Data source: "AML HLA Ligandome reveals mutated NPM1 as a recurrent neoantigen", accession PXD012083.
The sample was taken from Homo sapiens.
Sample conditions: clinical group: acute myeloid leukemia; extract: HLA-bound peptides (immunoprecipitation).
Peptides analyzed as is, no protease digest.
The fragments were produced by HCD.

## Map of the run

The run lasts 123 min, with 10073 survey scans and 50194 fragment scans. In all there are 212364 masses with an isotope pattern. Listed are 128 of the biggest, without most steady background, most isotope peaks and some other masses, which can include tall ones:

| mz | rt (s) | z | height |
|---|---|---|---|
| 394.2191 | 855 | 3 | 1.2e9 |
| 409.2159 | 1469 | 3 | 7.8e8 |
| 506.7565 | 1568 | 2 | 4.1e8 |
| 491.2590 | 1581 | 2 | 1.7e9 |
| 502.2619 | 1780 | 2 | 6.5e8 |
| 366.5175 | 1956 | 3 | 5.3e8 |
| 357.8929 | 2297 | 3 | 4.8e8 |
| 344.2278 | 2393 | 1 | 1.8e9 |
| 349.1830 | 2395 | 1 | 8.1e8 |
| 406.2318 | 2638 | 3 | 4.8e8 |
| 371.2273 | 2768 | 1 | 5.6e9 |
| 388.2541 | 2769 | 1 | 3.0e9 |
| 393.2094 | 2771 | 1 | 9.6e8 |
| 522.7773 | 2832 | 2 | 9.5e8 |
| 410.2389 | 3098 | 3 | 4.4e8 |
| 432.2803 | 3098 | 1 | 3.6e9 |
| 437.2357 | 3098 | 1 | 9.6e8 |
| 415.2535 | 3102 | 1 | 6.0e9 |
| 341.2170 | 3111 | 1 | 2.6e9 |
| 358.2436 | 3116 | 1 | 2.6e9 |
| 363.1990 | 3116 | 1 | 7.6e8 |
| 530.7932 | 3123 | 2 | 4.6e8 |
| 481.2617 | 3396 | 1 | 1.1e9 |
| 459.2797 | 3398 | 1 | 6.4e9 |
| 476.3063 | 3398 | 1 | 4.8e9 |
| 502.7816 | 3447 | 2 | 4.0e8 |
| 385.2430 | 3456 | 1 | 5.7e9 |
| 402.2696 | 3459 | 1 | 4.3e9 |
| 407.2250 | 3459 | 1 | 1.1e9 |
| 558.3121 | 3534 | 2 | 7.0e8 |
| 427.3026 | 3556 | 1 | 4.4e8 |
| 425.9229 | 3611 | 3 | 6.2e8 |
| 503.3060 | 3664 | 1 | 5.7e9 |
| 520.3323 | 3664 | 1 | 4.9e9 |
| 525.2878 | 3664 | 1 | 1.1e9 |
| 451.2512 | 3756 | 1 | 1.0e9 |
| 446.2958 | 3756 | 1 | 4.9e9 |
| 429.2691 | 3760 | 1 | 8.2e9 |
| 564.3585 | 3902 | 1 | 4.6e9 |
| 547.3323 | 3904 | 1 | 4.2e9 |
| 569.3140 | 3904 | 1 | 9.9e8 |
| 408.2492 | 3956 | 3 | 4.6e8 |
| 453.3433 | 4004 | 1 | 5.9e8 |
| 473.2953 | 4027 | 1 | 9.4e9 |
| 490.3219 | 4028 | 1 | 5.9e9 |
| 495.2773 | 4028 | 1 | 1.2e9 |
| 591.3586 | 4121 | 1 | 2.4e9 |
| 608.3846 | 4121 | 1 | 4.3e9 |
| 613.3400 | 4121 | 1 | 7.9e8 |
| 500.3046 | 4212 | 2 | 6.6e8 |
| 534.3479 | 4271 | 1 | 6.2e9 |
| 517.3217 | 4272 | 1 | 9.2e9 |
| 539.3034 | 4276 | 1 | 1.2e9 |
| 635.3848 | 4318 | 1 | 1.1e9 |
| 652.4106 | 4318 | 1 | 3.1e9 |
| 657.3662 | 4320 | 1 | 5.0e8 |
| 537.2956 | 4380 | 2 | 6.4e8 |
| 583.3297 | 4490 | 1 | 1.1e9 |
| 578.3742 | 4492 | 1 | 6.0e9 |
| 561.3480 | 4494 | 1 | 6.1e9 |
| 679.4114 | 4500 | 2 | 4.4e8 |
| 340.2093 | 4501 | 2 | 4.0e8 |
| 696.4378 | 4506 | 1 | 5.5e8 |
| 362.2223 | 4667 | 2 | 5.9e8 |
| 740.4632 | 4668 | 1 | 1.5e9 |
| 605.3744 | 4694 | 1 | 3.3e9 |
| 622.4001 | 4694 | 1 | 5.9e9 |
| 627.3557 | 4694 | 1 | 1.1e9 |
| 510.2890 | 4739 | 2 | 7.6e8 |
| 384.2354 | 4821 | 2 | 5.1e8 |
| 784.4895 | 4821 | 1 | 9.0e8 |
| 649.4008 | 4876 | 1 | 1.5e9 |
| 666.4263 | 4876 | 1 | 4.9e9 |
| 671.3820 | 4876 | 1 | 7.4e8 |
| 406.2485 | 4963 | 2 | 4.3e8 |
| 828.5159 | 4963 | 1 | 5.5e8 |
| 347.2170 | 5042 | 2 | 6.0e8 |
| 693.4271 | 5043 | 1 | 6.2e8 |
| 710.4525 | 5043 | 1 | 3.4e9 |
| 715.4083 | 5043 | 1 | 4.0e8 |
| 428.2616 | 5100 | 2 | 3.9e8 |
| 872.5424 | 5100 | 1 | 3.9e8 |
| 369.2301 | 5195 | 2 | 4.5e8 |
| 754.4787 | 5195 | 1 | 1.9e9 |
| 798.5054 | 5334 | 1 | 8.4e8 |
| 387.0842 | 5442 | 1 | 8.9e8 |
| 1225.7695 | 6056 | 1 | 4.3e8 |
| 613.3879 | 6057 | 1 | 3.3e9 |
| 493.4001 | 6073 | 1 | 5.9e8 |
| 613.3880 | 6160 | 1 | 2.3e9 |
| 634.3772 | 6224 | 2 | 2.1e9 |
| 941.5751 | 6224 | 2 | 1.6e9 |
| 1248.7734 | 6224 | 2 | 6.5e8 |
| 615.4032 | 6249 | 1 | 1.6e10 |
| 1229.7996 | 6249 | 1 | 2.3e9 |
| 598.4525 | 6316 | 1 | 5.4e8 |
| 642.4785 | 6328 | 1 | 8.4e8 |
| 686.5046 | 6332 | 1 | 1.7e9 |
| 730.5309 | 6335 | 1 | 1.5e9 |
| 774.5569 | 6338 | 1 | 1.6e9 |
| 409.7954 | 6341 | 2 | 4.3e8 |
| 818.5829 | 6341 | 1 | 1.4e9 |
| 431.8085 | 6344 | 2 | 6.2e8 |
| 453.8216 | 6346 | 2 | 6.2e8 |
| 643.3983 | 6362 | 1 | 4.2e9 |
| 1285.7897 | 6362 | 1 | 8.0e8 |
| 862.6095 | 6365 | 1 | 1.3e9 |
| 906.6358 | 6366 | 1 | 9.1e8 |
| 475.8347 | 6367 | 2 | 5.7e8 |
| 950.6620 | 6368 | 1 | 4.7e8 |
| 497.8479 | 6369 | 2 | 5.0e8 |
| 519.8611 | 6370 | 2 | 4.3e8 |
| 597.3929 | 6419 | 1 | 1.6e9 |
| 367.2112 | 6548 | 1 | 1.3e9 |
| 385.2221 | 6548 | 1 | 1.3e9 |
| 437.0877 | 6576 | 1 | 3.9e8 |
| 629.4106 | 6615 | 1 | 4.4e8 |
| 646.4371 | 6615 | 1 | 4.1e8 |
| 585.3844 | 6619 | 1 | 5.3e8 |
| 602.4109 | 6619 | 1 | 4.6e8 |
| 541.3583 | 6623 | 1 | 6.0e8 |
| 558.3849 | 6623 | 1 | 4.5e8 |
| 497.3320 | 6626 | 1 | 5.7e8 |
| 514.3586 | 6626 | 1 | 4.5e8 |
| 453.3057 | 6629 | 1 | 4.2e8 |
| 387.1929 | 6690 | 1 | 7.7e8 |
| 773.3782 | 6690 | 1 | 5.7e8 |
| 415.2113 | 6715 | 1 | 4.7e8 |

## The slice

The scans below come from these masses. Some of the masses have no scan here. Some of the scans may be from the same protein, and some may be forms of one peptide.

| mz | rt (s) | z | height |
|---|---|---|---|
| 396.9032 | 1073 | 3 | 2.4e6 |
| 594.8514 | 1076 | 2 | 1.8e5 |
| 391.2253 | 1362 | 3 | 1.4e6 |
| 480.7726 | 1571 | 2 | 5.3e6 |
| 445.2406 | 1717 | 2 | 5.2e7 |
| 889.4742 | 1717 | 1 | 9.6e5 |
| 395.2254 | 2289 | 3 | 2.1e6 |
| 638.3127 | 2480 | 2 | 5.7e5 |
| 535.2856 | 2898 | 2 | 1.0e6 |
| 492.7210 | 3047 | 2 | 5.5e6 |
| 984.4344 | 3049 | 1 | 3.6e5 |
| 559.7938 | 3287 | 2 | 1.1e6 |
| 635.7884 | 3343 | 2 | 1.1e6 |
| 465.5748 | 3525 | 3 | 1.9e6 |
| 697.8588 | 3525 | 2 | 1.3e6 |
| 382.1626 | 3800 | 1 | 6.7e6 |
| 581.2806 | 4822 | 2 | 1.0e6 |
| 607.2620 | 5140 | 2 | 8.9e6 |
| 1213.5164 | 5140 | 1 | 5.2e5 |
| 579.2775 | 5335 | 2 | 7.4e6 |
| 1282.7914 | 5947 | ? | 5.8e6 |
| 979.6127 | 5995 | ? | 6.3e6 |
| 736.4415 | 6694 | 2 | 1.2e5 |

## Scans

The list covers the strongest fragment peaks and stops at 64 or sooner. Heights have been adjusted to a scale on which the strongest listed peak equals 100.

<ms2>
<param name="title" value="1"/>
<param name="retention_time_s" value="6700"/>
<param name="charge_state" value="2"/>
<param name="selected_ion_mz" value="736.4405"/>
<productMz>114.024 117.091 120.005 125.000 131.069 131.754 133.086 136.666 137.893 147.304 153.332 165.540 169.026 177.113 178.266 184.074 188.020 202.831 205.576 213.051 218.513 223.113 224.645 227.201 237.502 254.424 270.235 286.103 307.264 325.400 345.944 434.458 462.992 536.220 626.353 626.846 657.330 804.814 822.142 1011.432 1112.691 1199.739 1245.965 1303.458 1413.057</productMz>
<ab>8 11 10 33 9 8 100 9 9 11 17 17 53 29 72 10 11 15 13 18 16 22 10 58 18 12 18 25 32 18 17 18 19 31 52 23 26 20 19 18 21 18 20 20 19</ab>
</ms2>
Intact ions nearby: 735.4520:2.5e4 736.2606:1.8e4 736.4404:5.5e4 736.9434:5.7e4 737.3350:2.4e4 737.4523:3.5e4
Annotation: no ion series assigned
Assignment: unknown

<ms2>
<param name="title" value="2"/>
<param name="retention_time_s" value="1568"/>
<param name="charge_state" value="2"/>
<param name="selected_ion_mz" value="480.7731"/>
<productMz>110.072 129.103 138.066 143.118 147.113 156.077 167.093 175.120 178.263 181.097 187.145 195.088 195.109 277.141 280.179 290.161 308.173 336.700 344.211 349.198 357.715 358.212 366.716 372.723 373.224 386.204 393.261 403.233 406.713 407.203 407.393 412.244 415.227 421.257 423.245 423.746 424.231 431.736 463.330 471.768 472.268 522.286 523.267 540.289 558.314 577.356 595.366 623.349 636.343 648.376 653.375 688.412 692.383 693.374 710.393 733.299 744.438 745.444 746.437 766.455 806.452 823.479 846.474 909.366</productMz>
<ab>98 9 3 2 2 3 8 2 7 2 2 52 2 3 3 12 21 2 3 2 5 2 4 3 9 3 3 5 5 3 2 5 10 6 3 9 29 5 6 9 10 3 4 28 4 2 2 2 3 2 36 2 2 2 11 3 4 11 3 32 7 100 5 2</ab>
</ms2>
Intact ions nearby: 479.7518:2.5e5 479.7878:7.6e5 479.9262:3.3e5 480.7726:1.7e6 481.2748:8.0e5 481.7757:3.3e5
Annotation:
m/z 403.233: y3
m/z 540.289: y4
m/z 653.375: y5
m/z 766.455: y6
m/z 823.479: y7
m/z 412.244: y7^2
m/z 195.088: b2
m/z 308.173: b3
m/z 421.257: b4
m/z 558.314: b5
m/z 357.715: b6^2
m/z 415.227: b7^2
m/z 386.204: y3-17
m/z 523.267: y4-17
m/z 636.343: y5-17
m/z 806.452: y7-17
m/z 290.161: b3-18
m/z 349.198: b6-17^2
m/z 406.713: b7-17^2
m/z 167.093: a2
m/z 280.179: a3
m/z 393.261: a4
m/z 471.768: precursor-18^2
m/z 110.072: immonium H
m/z 472.268: precursor-18^2 isotope
Assignment: HGIIHRDL - fair, 65%; else HGILHRDL - speculative, 35%
The I/L forms fit the peaks equally well.

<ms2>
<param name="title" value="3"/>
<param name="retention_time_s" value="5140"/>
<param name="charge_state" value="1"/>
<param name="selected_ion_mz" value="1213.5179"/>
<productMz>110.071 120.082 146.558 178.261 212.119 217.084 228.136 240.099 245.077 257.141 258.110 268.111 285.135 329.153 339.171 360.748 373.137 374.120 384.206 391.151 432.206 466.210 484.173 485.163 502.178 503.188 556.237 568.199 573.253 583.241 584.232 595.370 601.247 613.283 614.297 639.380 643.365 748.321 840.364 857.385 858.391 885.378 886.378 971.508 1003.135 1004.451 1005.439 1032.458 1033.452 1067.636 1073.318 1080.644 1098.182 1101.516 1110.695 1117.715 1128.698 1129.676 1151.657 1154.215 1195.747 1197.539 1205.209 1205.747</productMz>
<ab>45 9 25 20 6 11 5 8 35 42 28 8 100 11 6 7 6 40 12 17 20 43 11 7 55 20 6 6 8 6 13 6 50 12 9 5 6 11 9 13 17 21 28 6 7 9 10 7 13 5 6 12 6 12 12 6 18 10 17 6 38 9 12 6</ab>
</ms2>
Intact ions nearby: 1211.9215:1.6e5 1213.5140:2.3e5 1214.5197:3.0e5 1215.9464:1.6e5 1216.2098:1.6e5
Annotation:
m/z 329.153: y2
m/z 466.210: y3
m/z 613.283: y4
m/z 245.077: b2
m/z 374.120: b3
m/z 502.178: b4
m/z 601.247: b5
m/z 748.321: b6
m/z 885.378: b7
m/z 1032.458: b8
m/z 484.173: b4-18
m/z 583.241: b5-18
m/z 217.084: a2
m/z 573.253: a5
m/z 857.385: a7
m/z 1004.451: a8
m/z 384.206: internal-VFH
m/z 432.206: internal-FHF
m/z 110.071: immonium H
m/z 120.082: immonium F
Assignment: DEEQVFHFY - firm, 99%

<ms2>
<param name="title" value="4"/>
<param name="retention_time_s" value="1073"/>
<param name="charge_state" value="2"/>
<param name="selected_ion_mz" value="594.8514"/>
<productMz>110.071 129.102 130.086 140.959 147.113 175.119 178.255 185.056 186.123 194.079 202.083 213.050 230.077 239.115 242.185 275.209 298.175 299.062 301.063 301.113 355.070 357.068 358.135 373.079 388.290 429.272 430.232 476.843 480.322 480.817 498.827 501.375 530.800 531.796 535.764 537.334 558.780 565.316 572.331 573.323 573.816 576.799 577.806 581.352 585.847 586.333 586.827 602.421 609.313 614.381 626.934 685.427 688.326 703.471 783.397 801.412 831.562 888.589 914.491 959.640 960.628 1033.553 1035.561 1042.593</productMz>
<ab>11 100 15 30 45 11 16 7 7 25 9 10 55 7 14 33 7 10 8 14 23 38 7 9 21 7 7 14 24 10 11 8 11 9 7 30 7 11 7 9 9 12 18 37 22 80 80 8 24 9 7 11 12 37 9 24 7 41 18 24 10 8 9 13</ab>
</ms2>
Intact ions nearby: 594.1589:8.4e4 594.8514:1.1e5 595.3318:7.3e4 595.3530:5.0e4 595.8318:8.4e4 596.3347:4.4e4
Annotation:
m/z 147.113: y1
m/z 275.209: y2
m/z 388.290: y3
m/z 501.375: y4
m/z 602.421: y5
m/z 703.471: y6
m/z 831.562: y7
m/z 888.589: y8
m/z 959.640: y9
m/z 480.322: y9^2
m/z 537.334: y10^2
m/z 230.077: b2
m/z 301.113: b3
m/z 358.135: b4
m/z 688.326: b7
m/z 801.412: b8
m/z 914.491: b9
m/z 1042.593: b10
m/z 129.102: y1-18
m/z 130.086: y1-17
m/z 213.050: b2-17
m/z 783.397: b8-18
m/z 202.083: a2
m/z 585.847: precursor-18^2
m/z 586.333: precursor-17^2
m/z 186.123: internal-GK
m/z 242.185: internal-LK
m/z 429.272: internal-TTIL
Assignment: DNAGKTTILKK - firm, 99%

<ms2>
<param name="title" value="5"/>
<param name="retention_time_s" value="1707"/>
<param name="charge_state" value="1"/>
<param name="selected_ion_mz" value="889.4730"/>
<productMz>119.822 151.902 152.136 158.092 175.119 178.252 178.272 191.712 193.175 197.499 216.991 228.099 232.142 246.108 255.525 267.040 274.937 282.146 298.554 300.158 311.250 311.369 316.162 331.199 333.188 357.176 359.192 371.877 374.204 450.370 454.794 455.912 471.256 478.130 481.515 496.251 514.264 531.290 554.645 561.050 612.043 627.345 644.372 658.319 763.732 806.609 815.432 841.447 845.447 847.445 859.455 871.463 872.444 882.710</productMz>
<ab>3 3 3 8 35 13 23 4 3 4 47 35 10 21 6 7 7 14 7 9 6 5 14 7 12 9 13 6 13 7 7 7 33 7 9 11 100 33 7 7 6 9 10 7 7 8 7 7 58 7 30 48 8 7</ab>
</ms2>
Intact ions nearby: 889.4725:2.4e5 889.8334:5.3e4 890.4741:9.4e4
Annotation:
m/z 175.119: y1
m/z 232.142: y2
m/z 333.188: y3
m/z 531.290: y5
m/z 644.372: y6
m/z 246.108: b3
m/z 359.192: b4
m/z 514.264: y5-17
m/z 627.345: y6-17
m/z 331.199: a4
m/z 871.463: precursor-18
m/z 872.444: precursor-17
m/z 357.176: internal-PTTG
Assignment: SSALPTTGR - firm, 99%

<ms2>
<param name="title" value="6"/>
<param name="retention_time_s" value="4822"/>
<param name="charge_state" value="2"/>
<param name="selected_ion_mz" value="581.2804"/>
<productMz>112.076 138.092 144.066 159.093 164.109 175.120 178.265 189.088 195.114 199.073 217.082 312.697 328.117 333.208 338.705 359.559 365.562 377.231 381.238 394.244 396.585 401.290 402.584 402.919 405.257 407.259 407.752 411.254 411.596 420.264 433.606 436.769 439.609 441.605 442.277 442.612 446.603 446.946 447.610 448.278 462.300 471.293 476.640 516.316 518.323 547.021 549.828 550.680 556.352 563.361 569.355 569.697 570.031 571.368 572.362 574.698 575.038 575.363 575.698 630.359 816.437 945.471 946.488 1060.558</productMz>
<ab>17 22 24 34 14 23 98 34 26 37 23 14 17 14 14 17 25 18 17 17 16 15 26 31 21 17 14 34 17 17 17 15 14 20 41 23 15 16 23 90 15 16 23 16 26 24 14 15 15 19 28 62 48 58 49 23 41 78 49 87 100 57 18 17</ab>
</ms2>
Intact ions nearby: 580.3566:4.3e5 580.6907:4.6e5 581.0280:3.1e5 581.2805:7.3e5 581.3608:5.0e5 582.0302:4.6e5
Annotation:
m/z 175.120: y1
m/z 401.290: y3
m/z 516.316: y4
m/z 630.359: y5
m/z 816.437: y6
m/z 945.471: y7
m/z 217.082: b2
m/z 199.073: b2-18
m/z 328.117: b3-18
m/z 189.088: a2
m/z 159.093: immonium W
Assignment: DTEWNDILR - firm, 99%

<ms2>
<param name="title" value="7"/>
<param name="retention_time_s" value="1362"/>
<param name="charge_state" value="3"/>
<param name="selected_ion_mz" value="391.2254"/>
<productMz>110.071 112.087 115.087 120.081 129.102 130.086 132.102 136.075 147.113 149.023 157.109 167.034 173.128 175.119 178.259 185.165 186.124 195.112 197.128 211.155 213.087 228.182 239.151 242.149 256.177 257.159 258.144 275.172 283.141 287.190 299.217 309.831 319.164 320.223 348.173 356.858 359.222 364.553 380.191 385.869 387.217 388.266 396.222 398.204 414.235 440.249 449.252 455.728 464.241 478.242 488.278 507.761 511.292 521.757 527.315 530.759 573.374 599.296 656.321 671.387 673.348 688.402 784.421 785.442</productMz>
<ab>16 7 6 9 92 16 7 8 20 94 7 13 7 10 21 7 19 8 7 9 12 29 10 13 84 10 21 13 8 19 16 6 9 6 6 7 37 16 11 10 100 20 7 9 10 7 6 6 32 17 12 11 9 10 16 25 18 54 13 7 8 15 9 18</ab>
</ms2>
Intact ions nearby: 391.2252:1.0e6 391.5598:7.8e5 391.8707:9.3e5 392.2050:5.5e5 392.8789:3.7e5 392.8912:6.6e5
Annotation:
m/z 147.113: y1
m/z 275.172: y2
m/z 573.374: y5
m/z 287.190: y5^2
m/z 688.402: y6
m/z 785.442: y7
m/z 256.177: b2
m/z 387.217: b3
m/z 599.296: b5
m/z 656.321: b6
m/z 784.421: b7
m/z 449.252: b8^2
m/z 129.102: y1-18
m/z 130.086: y1-17
m/z 257.159: y2-18
m/z 258.144: y2-17
m/z 239.151: b2-17
m/z 120.081: b2-17^2
m/z 440.249: b8-18^2
m/z 228.182: a2
m/z 359.222: a3
m/z 186.124: internal-GK
m/z 213.087: internal-PD
m/z 242.149: internal-IQ
m/z 398.204: internal-PDGK
m/z 414.235: internal-DGKI
m/z 511.292: internal-PDGKI
m/z 112.087: immonium R-17
Assignment: RVMPDGKIQK - firm, 99%

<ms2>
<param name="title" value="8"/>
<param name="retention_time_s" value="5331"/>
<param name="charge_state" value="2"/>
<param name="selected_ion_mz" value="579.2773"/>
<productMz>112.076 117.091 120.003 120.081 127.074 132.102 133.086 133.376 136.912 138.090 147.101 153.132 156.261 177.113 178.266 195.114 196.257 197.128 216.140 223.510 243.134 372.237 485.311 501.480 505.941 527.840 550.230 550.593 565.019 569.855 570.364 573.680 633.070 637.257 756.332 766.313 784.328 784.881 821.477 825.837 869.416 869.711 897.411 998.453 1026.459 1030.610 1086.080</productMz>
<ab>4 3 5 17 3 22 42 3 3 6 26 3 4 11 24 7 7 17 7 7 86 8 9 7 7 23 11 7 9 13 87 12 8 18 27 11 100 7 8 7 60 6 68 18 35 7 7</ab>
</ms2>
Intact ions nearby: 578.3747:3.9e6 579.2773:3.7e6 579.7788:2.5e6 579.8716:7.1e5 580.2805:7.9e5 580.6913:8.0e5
Annotation:
m/z 132.102: y1
m/z 550.230: b4
m/z 637.257: b5
m/z 784.328: b6
m/z 897.411: b7
m/z 1026.459: b8
m/z 243.134: y2-18
m/z 766.313: b6-18
m/z 756.332: a6
m/z 869.416: a7
m/z 998.453: a8
m/z 120.081: immonium F
Assignment: DRYDSFIEL - firm, 99%

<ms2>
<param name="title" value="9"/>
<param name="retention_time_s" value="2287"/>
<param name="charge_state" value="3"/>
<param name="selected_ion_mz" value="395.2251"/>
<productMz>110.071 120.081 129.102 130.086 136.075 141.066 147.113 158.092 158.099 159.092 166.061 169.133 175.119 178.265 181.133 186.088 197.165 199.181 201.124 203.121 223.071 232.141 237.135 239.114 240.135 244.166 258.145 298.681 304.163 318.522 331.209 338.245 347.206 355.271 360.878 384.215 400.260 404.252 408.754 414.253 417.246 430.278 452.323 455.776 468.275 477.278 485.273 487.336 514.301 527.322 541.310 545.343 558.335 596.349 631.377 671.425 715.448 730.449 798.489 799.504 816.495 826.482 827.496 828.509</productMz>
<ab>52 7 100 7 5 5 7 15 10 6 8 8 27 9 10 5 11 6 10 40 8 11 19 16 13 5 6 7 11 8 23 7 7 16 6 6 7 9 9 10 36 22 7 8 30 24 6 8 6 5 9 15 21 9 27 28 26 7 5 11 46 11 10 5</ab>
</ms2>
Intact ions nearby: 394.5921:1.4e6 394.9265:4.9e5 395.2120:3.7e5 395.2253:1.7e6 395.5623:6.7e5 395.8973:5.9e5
Annotation:
m/z 175.119: y1
m/z 304.163: y2
m/z 417.246: y3
m/z 545.343: y4
m/z 715.448: y6
m/z 816.495: y7
m/z 408.754: y7^2
m/z 477.278: y8^2
m/z 318.522: y8^3
m/z 384.215: b7^2
m/z 158.092: y1-17
m/z 798.489: y7-18
m/z 468.275: y8-18^2
m/z 203.121: a2
m/z 110.071: immonium H
Assignment: MVHTGLKLER - firm, 99%
Apparently also in the isolation window: KILPVGGIKEK (3+, m/z 394.59): y1 147.113, b3 355.271, y3 404.252, b4 452.323, y6 631.377, y7 730.449, y8 827.496

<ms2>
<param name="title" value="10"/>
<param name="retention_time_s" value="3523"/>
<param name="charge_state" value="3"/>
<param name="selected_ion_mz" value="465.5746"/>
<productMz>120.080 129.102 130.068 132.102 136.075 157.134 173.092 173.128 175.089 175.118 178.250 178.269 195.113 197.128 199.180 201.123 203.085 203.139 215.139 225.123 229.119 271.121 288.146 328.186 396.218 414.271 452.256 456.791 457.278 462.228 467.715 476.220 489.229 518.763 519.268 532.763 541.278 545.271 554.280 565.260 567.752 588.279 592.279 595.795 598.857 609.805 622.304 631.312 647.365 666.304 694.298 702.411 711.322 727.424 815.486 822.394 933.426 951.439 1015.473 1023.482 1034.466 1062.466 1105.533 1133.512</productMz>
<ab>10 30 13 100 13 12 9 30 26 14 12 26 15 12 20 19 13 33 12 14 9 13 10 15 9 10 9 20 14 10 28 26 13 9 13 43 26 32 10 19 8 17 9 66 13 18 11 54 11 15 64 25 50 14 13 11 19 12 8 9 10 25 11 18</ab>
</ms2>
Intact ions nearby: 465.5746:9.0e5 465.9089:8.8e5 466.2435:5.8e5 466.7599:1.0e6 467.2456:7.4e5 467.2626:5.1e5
Annotation:
m/z 132.102: y1
m/z 203.139: y2
m/z 554.280: y9^2
m/z 288.146: b2
m/z 565.260: b4
m/z 694.298: b5
m/z 822.394: b6
m/z 951.439: b7
m/z 476.220: b7^2
m/z 532.763: b8^2
m/z 271.121: b2-17
m/z 933.426: b7-18
m/z 467.715: b7-17^2
m/z 588.279: b9-17^2
m/z 666.304: a5
m/z 136.075: immonium Y
Assignment: MRYNEKELQAL - firm, 99%

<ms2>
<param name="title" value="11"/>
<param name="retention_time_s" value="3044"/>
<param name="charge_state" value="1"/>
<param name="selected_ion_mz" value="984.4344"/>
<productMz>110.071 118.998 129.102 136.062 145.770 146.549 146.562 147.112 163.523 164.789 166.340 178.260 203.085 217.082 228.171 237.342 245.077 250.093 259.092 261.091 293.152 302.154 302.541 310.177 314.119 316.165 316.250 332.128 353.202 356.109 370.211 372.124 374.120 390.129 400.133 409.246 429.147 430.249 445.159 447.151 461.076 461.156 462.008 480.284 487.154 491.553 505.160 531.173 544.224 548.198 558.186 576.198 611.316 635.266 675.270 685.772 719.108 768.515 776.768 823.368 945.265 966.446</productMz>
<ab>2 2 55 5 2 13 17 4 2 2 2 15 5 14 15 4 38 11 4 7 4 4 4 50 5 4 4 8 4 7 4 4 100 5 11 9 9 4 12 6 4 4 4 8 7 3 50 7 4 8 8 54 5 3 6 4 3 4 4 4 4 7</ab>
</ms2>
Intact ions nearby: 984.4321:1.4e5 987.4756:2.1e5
Annotation:
m/z 310.177: y2
m/z 409.246: y3
m/z 480.284: y4
m/z 245.077: b2
m/z 374.120: b3
m/z 505.160: b4
m/z 576.198: b5
m/z 675.270: b6
m/z 487.154: b4-18
m/z 558.186: b5-18
m/z 217.082: a2
m/z 203.085: internal-MA
m/z 228.171: internal-VK
m/z 259.092: internal-EE
m/z 261.091: internal-EM
m/z 302.154: internal-MAV
m/z 314.119: internal-EMA-18
m/z 332.128: internal-EMA
m/z 430.249: internal-MAVK
Assignment: DEEMAVKY - firm, 99%

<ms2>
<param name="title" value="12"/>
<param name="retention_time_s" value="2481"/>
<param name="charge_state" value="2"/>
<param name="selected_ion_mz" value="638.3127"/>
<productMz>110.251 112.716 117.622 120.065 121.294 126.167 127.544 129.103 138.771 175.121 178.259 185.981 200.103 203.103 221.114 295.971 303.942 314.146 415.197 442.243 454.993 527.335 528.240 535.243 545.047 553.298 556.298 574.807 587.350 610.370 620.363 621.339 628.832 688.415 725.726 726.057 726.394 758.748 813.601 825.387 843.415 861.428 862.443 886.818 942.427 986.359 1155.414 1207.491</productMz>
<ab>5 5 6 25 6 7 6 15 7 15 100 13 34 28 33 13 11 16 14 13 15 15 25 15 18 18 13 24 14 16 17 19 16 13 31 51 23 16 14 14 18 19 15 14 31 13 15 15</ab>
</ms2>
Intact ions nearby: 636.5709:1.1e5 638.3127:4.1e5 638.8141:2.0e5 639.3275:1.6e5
Annotation:
m/z 120.065: y1
m/z 221.114: y2
m/z 861.428: y9
m/z 200.103: b2
m/z 314.146: b3
m/z 415.197: b4
m/z 942.427: b10
m/z 203.103: y2-18
m/z 843.415: y9-18
m/z 528.240: internal-PSGTNA
Assignment: AQNTPSGTNALTT - firm, 99%

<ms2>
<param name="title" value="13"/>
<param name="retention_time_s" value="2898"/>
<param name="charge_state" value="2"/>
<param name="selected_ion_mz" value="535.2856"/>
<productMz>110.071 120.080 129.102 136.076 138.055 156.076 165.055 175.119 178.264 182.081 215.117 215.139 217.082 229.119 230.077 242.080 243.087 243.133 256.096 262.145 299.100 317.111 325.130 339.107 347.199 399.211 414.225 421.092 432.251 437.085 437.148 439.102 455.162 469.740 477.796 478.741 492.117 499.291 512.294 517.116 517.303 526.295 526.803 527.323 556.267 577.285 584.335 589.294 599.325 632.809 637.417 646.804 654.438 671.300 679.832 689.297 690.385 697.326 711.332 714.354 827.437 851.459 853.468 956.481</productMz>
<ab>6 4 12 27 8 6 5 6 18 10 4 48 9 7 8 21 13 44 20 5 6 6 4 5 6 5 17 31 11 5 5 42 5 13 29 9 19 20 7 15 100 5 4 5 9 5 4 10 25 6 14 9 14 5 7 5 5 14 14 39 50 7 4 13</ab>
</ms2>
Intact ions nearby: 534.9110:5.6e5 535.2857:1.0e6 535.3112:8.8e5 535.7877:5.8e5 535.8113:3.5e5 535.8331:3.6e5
Annotation:
m/z 156.076: y1
m/z 399.211: y3
m/z 512.294: y4
m/z 599.325: y5
m/z 714.354: y6
m/z 827.437: y7
m/z 414.225: y7^2
m/z 956.481: y8
m/z 478.741: y8^2
m/z 243.133: b2
m/z 697.326: y6-17
m/z 469.740: y8-18^2
m/z 215.139: a2
m/z 110.071: immonium H
Assignment: LELDSIRSH - firm, 99%

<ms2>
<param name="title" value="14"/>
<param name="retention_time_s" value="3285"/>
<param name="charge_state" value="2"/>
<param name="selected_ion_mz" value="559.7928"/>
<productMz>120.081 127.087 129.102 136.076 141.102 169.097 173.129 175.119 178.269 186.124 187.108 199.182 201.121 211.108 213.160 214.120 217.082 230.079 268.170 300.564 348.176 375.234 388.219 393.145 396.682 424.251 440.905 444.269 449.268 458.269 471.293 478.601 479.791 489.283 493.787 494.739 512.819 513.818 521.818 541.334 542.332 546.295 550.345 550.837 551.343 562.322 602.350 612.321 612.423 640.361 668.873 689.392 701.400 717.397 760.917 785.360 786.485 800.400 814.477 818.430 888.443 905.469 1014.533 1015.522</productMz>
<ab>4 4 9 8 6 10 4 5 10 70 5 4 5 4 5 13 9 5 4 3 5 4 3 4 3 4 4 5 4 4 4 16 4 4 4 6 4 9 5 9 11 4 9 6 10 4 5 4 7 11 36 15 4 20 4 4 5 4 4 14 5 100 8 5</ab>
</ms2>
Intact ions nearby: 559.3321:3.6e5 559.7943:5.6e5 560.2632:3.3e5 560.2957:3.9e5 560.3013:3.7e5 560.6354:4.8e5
Annotation:
m/z 175.119: y1
m/z 375.234: y3
m/z 489.283: y4
m/z 689.392: y6
m/z 818.430: y7
m/z 905.469: y8
m/z 214.120: b2
m/z 888.443: y8-17
m/z 186.124: a2
Assignment: NVSESLNSLR - firm, 98%

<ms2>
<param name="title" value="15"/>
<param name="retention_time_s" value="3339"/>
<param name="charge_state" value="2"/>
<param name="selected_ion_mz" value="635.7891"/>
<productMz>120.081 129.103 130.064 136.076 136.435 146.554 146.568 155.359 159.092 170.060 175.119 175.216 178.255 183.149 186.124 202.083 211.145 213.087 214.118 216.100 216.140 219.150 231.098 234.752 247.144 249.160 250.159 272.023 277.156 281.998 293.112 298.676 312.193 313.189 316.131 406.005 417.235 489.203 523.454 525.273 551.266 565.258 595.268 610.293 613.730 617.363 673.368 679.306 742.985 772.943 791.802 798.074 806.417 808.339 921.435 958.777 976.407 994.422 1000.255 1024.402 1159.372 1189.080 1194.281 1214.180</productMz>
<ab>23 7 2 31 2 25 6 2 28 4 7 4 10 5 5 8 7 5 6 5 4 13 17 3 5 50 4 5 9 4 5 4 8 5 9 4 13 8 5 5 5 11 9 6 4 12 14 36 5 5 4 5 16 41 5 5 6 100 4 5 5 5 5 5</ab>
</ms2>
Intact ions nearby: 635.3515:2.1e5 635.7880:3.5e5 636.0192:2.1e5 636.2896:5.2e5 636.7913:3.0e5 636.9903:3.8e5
Annotation:
m/z 175.119: y1
m/z 565.258: y5
m/z 679.306: y6
m/z 808.339: y7
m/z 994.422: y8
m/z 277.156: b2
m/z 976.407: y8-18
m/z 489.203: y8-17^2
m/z 249.160: a2
m/z 202.083: internal-NS
m/z 316.131: internal-WE
m/z 136.076: immonium Y
m/z 159.092: immonium W
Assignment: YIWENSSSER - firm, 99%

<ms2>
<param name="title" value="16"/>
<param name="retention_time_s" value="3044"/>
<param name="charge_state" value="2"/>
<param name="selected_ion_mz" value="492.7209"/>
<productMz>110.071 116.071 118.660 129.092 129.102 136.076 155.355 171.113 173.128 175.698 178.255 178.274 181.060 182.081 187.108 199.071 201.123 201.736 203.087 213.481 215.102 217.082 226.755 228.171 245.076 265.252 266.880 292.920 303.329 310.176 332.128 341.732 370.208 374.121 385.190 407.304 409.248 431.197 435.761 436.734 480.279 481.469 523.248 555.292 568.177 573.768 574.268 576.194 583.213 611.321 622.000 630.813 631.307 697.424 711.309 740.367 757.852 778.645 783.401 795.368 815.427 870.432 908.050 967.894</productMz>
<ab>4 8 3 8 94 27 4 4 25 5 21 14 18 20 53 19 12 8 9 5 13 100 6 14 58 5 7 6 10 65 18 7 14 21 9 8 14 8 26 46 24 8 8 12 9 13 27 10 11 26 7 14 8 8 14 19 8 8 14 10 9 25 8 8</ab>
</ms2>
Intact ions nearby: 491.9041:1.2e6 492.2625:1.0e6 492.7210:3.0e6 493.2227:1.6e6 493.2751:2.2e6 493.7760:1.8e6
Same neutral mass as scan 11, at another charge and at about the same time. Recurring here: scan 11's b2, b3, b5, y2, y3 and y4.
Annotation:
m/z 182.081: y1
m/z 310.176: y2
m/z 409.248: y3
m/z 480.279: y4
m/z 611.321: y5
m/z 740.367: y6
m/z 245.076: b2
m/z 374.121: b3
m/z 576.194: b5
m/z 217.082: a2
m/z 332.128: internal-EMA
m/z 431.197: internal-EMAV
m/z 136.076: immonium Y
Assignment: DEEMAVKY - firm, 99%

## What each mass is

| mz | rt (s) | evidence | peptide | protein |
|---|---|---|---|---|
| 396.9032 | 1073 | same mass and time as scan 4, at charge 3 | DNAGKTTILKK | ARL2 |
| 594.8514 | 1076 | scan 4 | DNAGKTTILKK | ARL2 |
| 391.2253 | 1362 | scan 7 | RVMPDGKIQK | FARSB |
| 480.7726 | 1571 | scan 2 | HGIIHRDL (I or L uncertain) | MASTL (or a close relative) |
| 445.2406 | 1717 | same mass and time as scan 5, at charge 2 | SSALPTTGR | MASTL |
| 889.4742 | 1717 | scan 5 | SSALPTTGR | MASTL |
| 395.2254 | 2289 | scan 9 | MVHTGLKLER | CAP1 |
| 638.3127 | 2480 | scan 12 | AQNTPSGTNALTT | CELF1 |
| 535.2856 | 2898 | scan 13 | LELDSIRSH | ARL2 |
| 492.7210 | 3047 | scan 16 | DEEMAVKY | MASTL |
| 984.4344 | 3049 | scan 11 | DEEMAVKY | MASTL |
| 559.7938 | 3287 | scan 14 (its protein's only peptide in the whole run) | NVSESLNSLR | KIFC1 (rests on one peptide) |
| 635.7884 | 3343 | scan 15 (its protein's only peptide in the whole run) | YIWENSSSER | MRPS35 (rests on one peptide) |
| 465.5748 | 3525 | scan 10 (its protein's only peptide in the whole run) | MRYNEKELQAL | PLEKHJ1 (rests on one peptide) |
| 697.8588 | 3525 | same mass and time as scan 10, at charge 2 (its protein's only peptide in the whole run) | MRYNEKELQAL | PLEKHJ1 (rests on one peptide) |
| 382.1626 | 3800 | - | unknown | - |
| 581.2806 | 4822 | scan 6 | DTEWNDILR | PDCL3 (or a close relative) |
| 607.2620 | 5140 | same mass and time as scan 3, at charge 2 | DEEQVFHFY | POLA1 |
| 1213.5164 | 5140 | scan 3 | DEEQVFHFY | POLA1 |
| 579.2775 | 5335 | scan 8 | DRYDSFIEL | FARSB |
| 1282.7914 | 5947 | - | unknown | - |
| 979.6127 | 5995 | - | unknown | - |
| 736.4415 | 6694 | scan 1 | unknown | - |

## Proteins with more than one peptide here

- Scans 2, 5, 11 and 16: 3 peptides of Serine/threonine-protein kinase greatwall (MASTL, Q96GX5). These scans cover residues 129-136, 150-157 and 375-383 of its 879 residues. 1 of the peptides could also come from a close relative.
- Scans 4 and 13: 2 peptides of ADP-ribosylation factor-like protein 2 (ARL2, P36404). These scans cover residues 25-35 and 142-150 of its 184 residues.
- Scans 7 and 8: 2 peptides of Phenylalanine--tRNA ligase beta subunit (FARSB, Q9NSD9). These scans cover residues 98-107 and 134-142 of its 589 residues.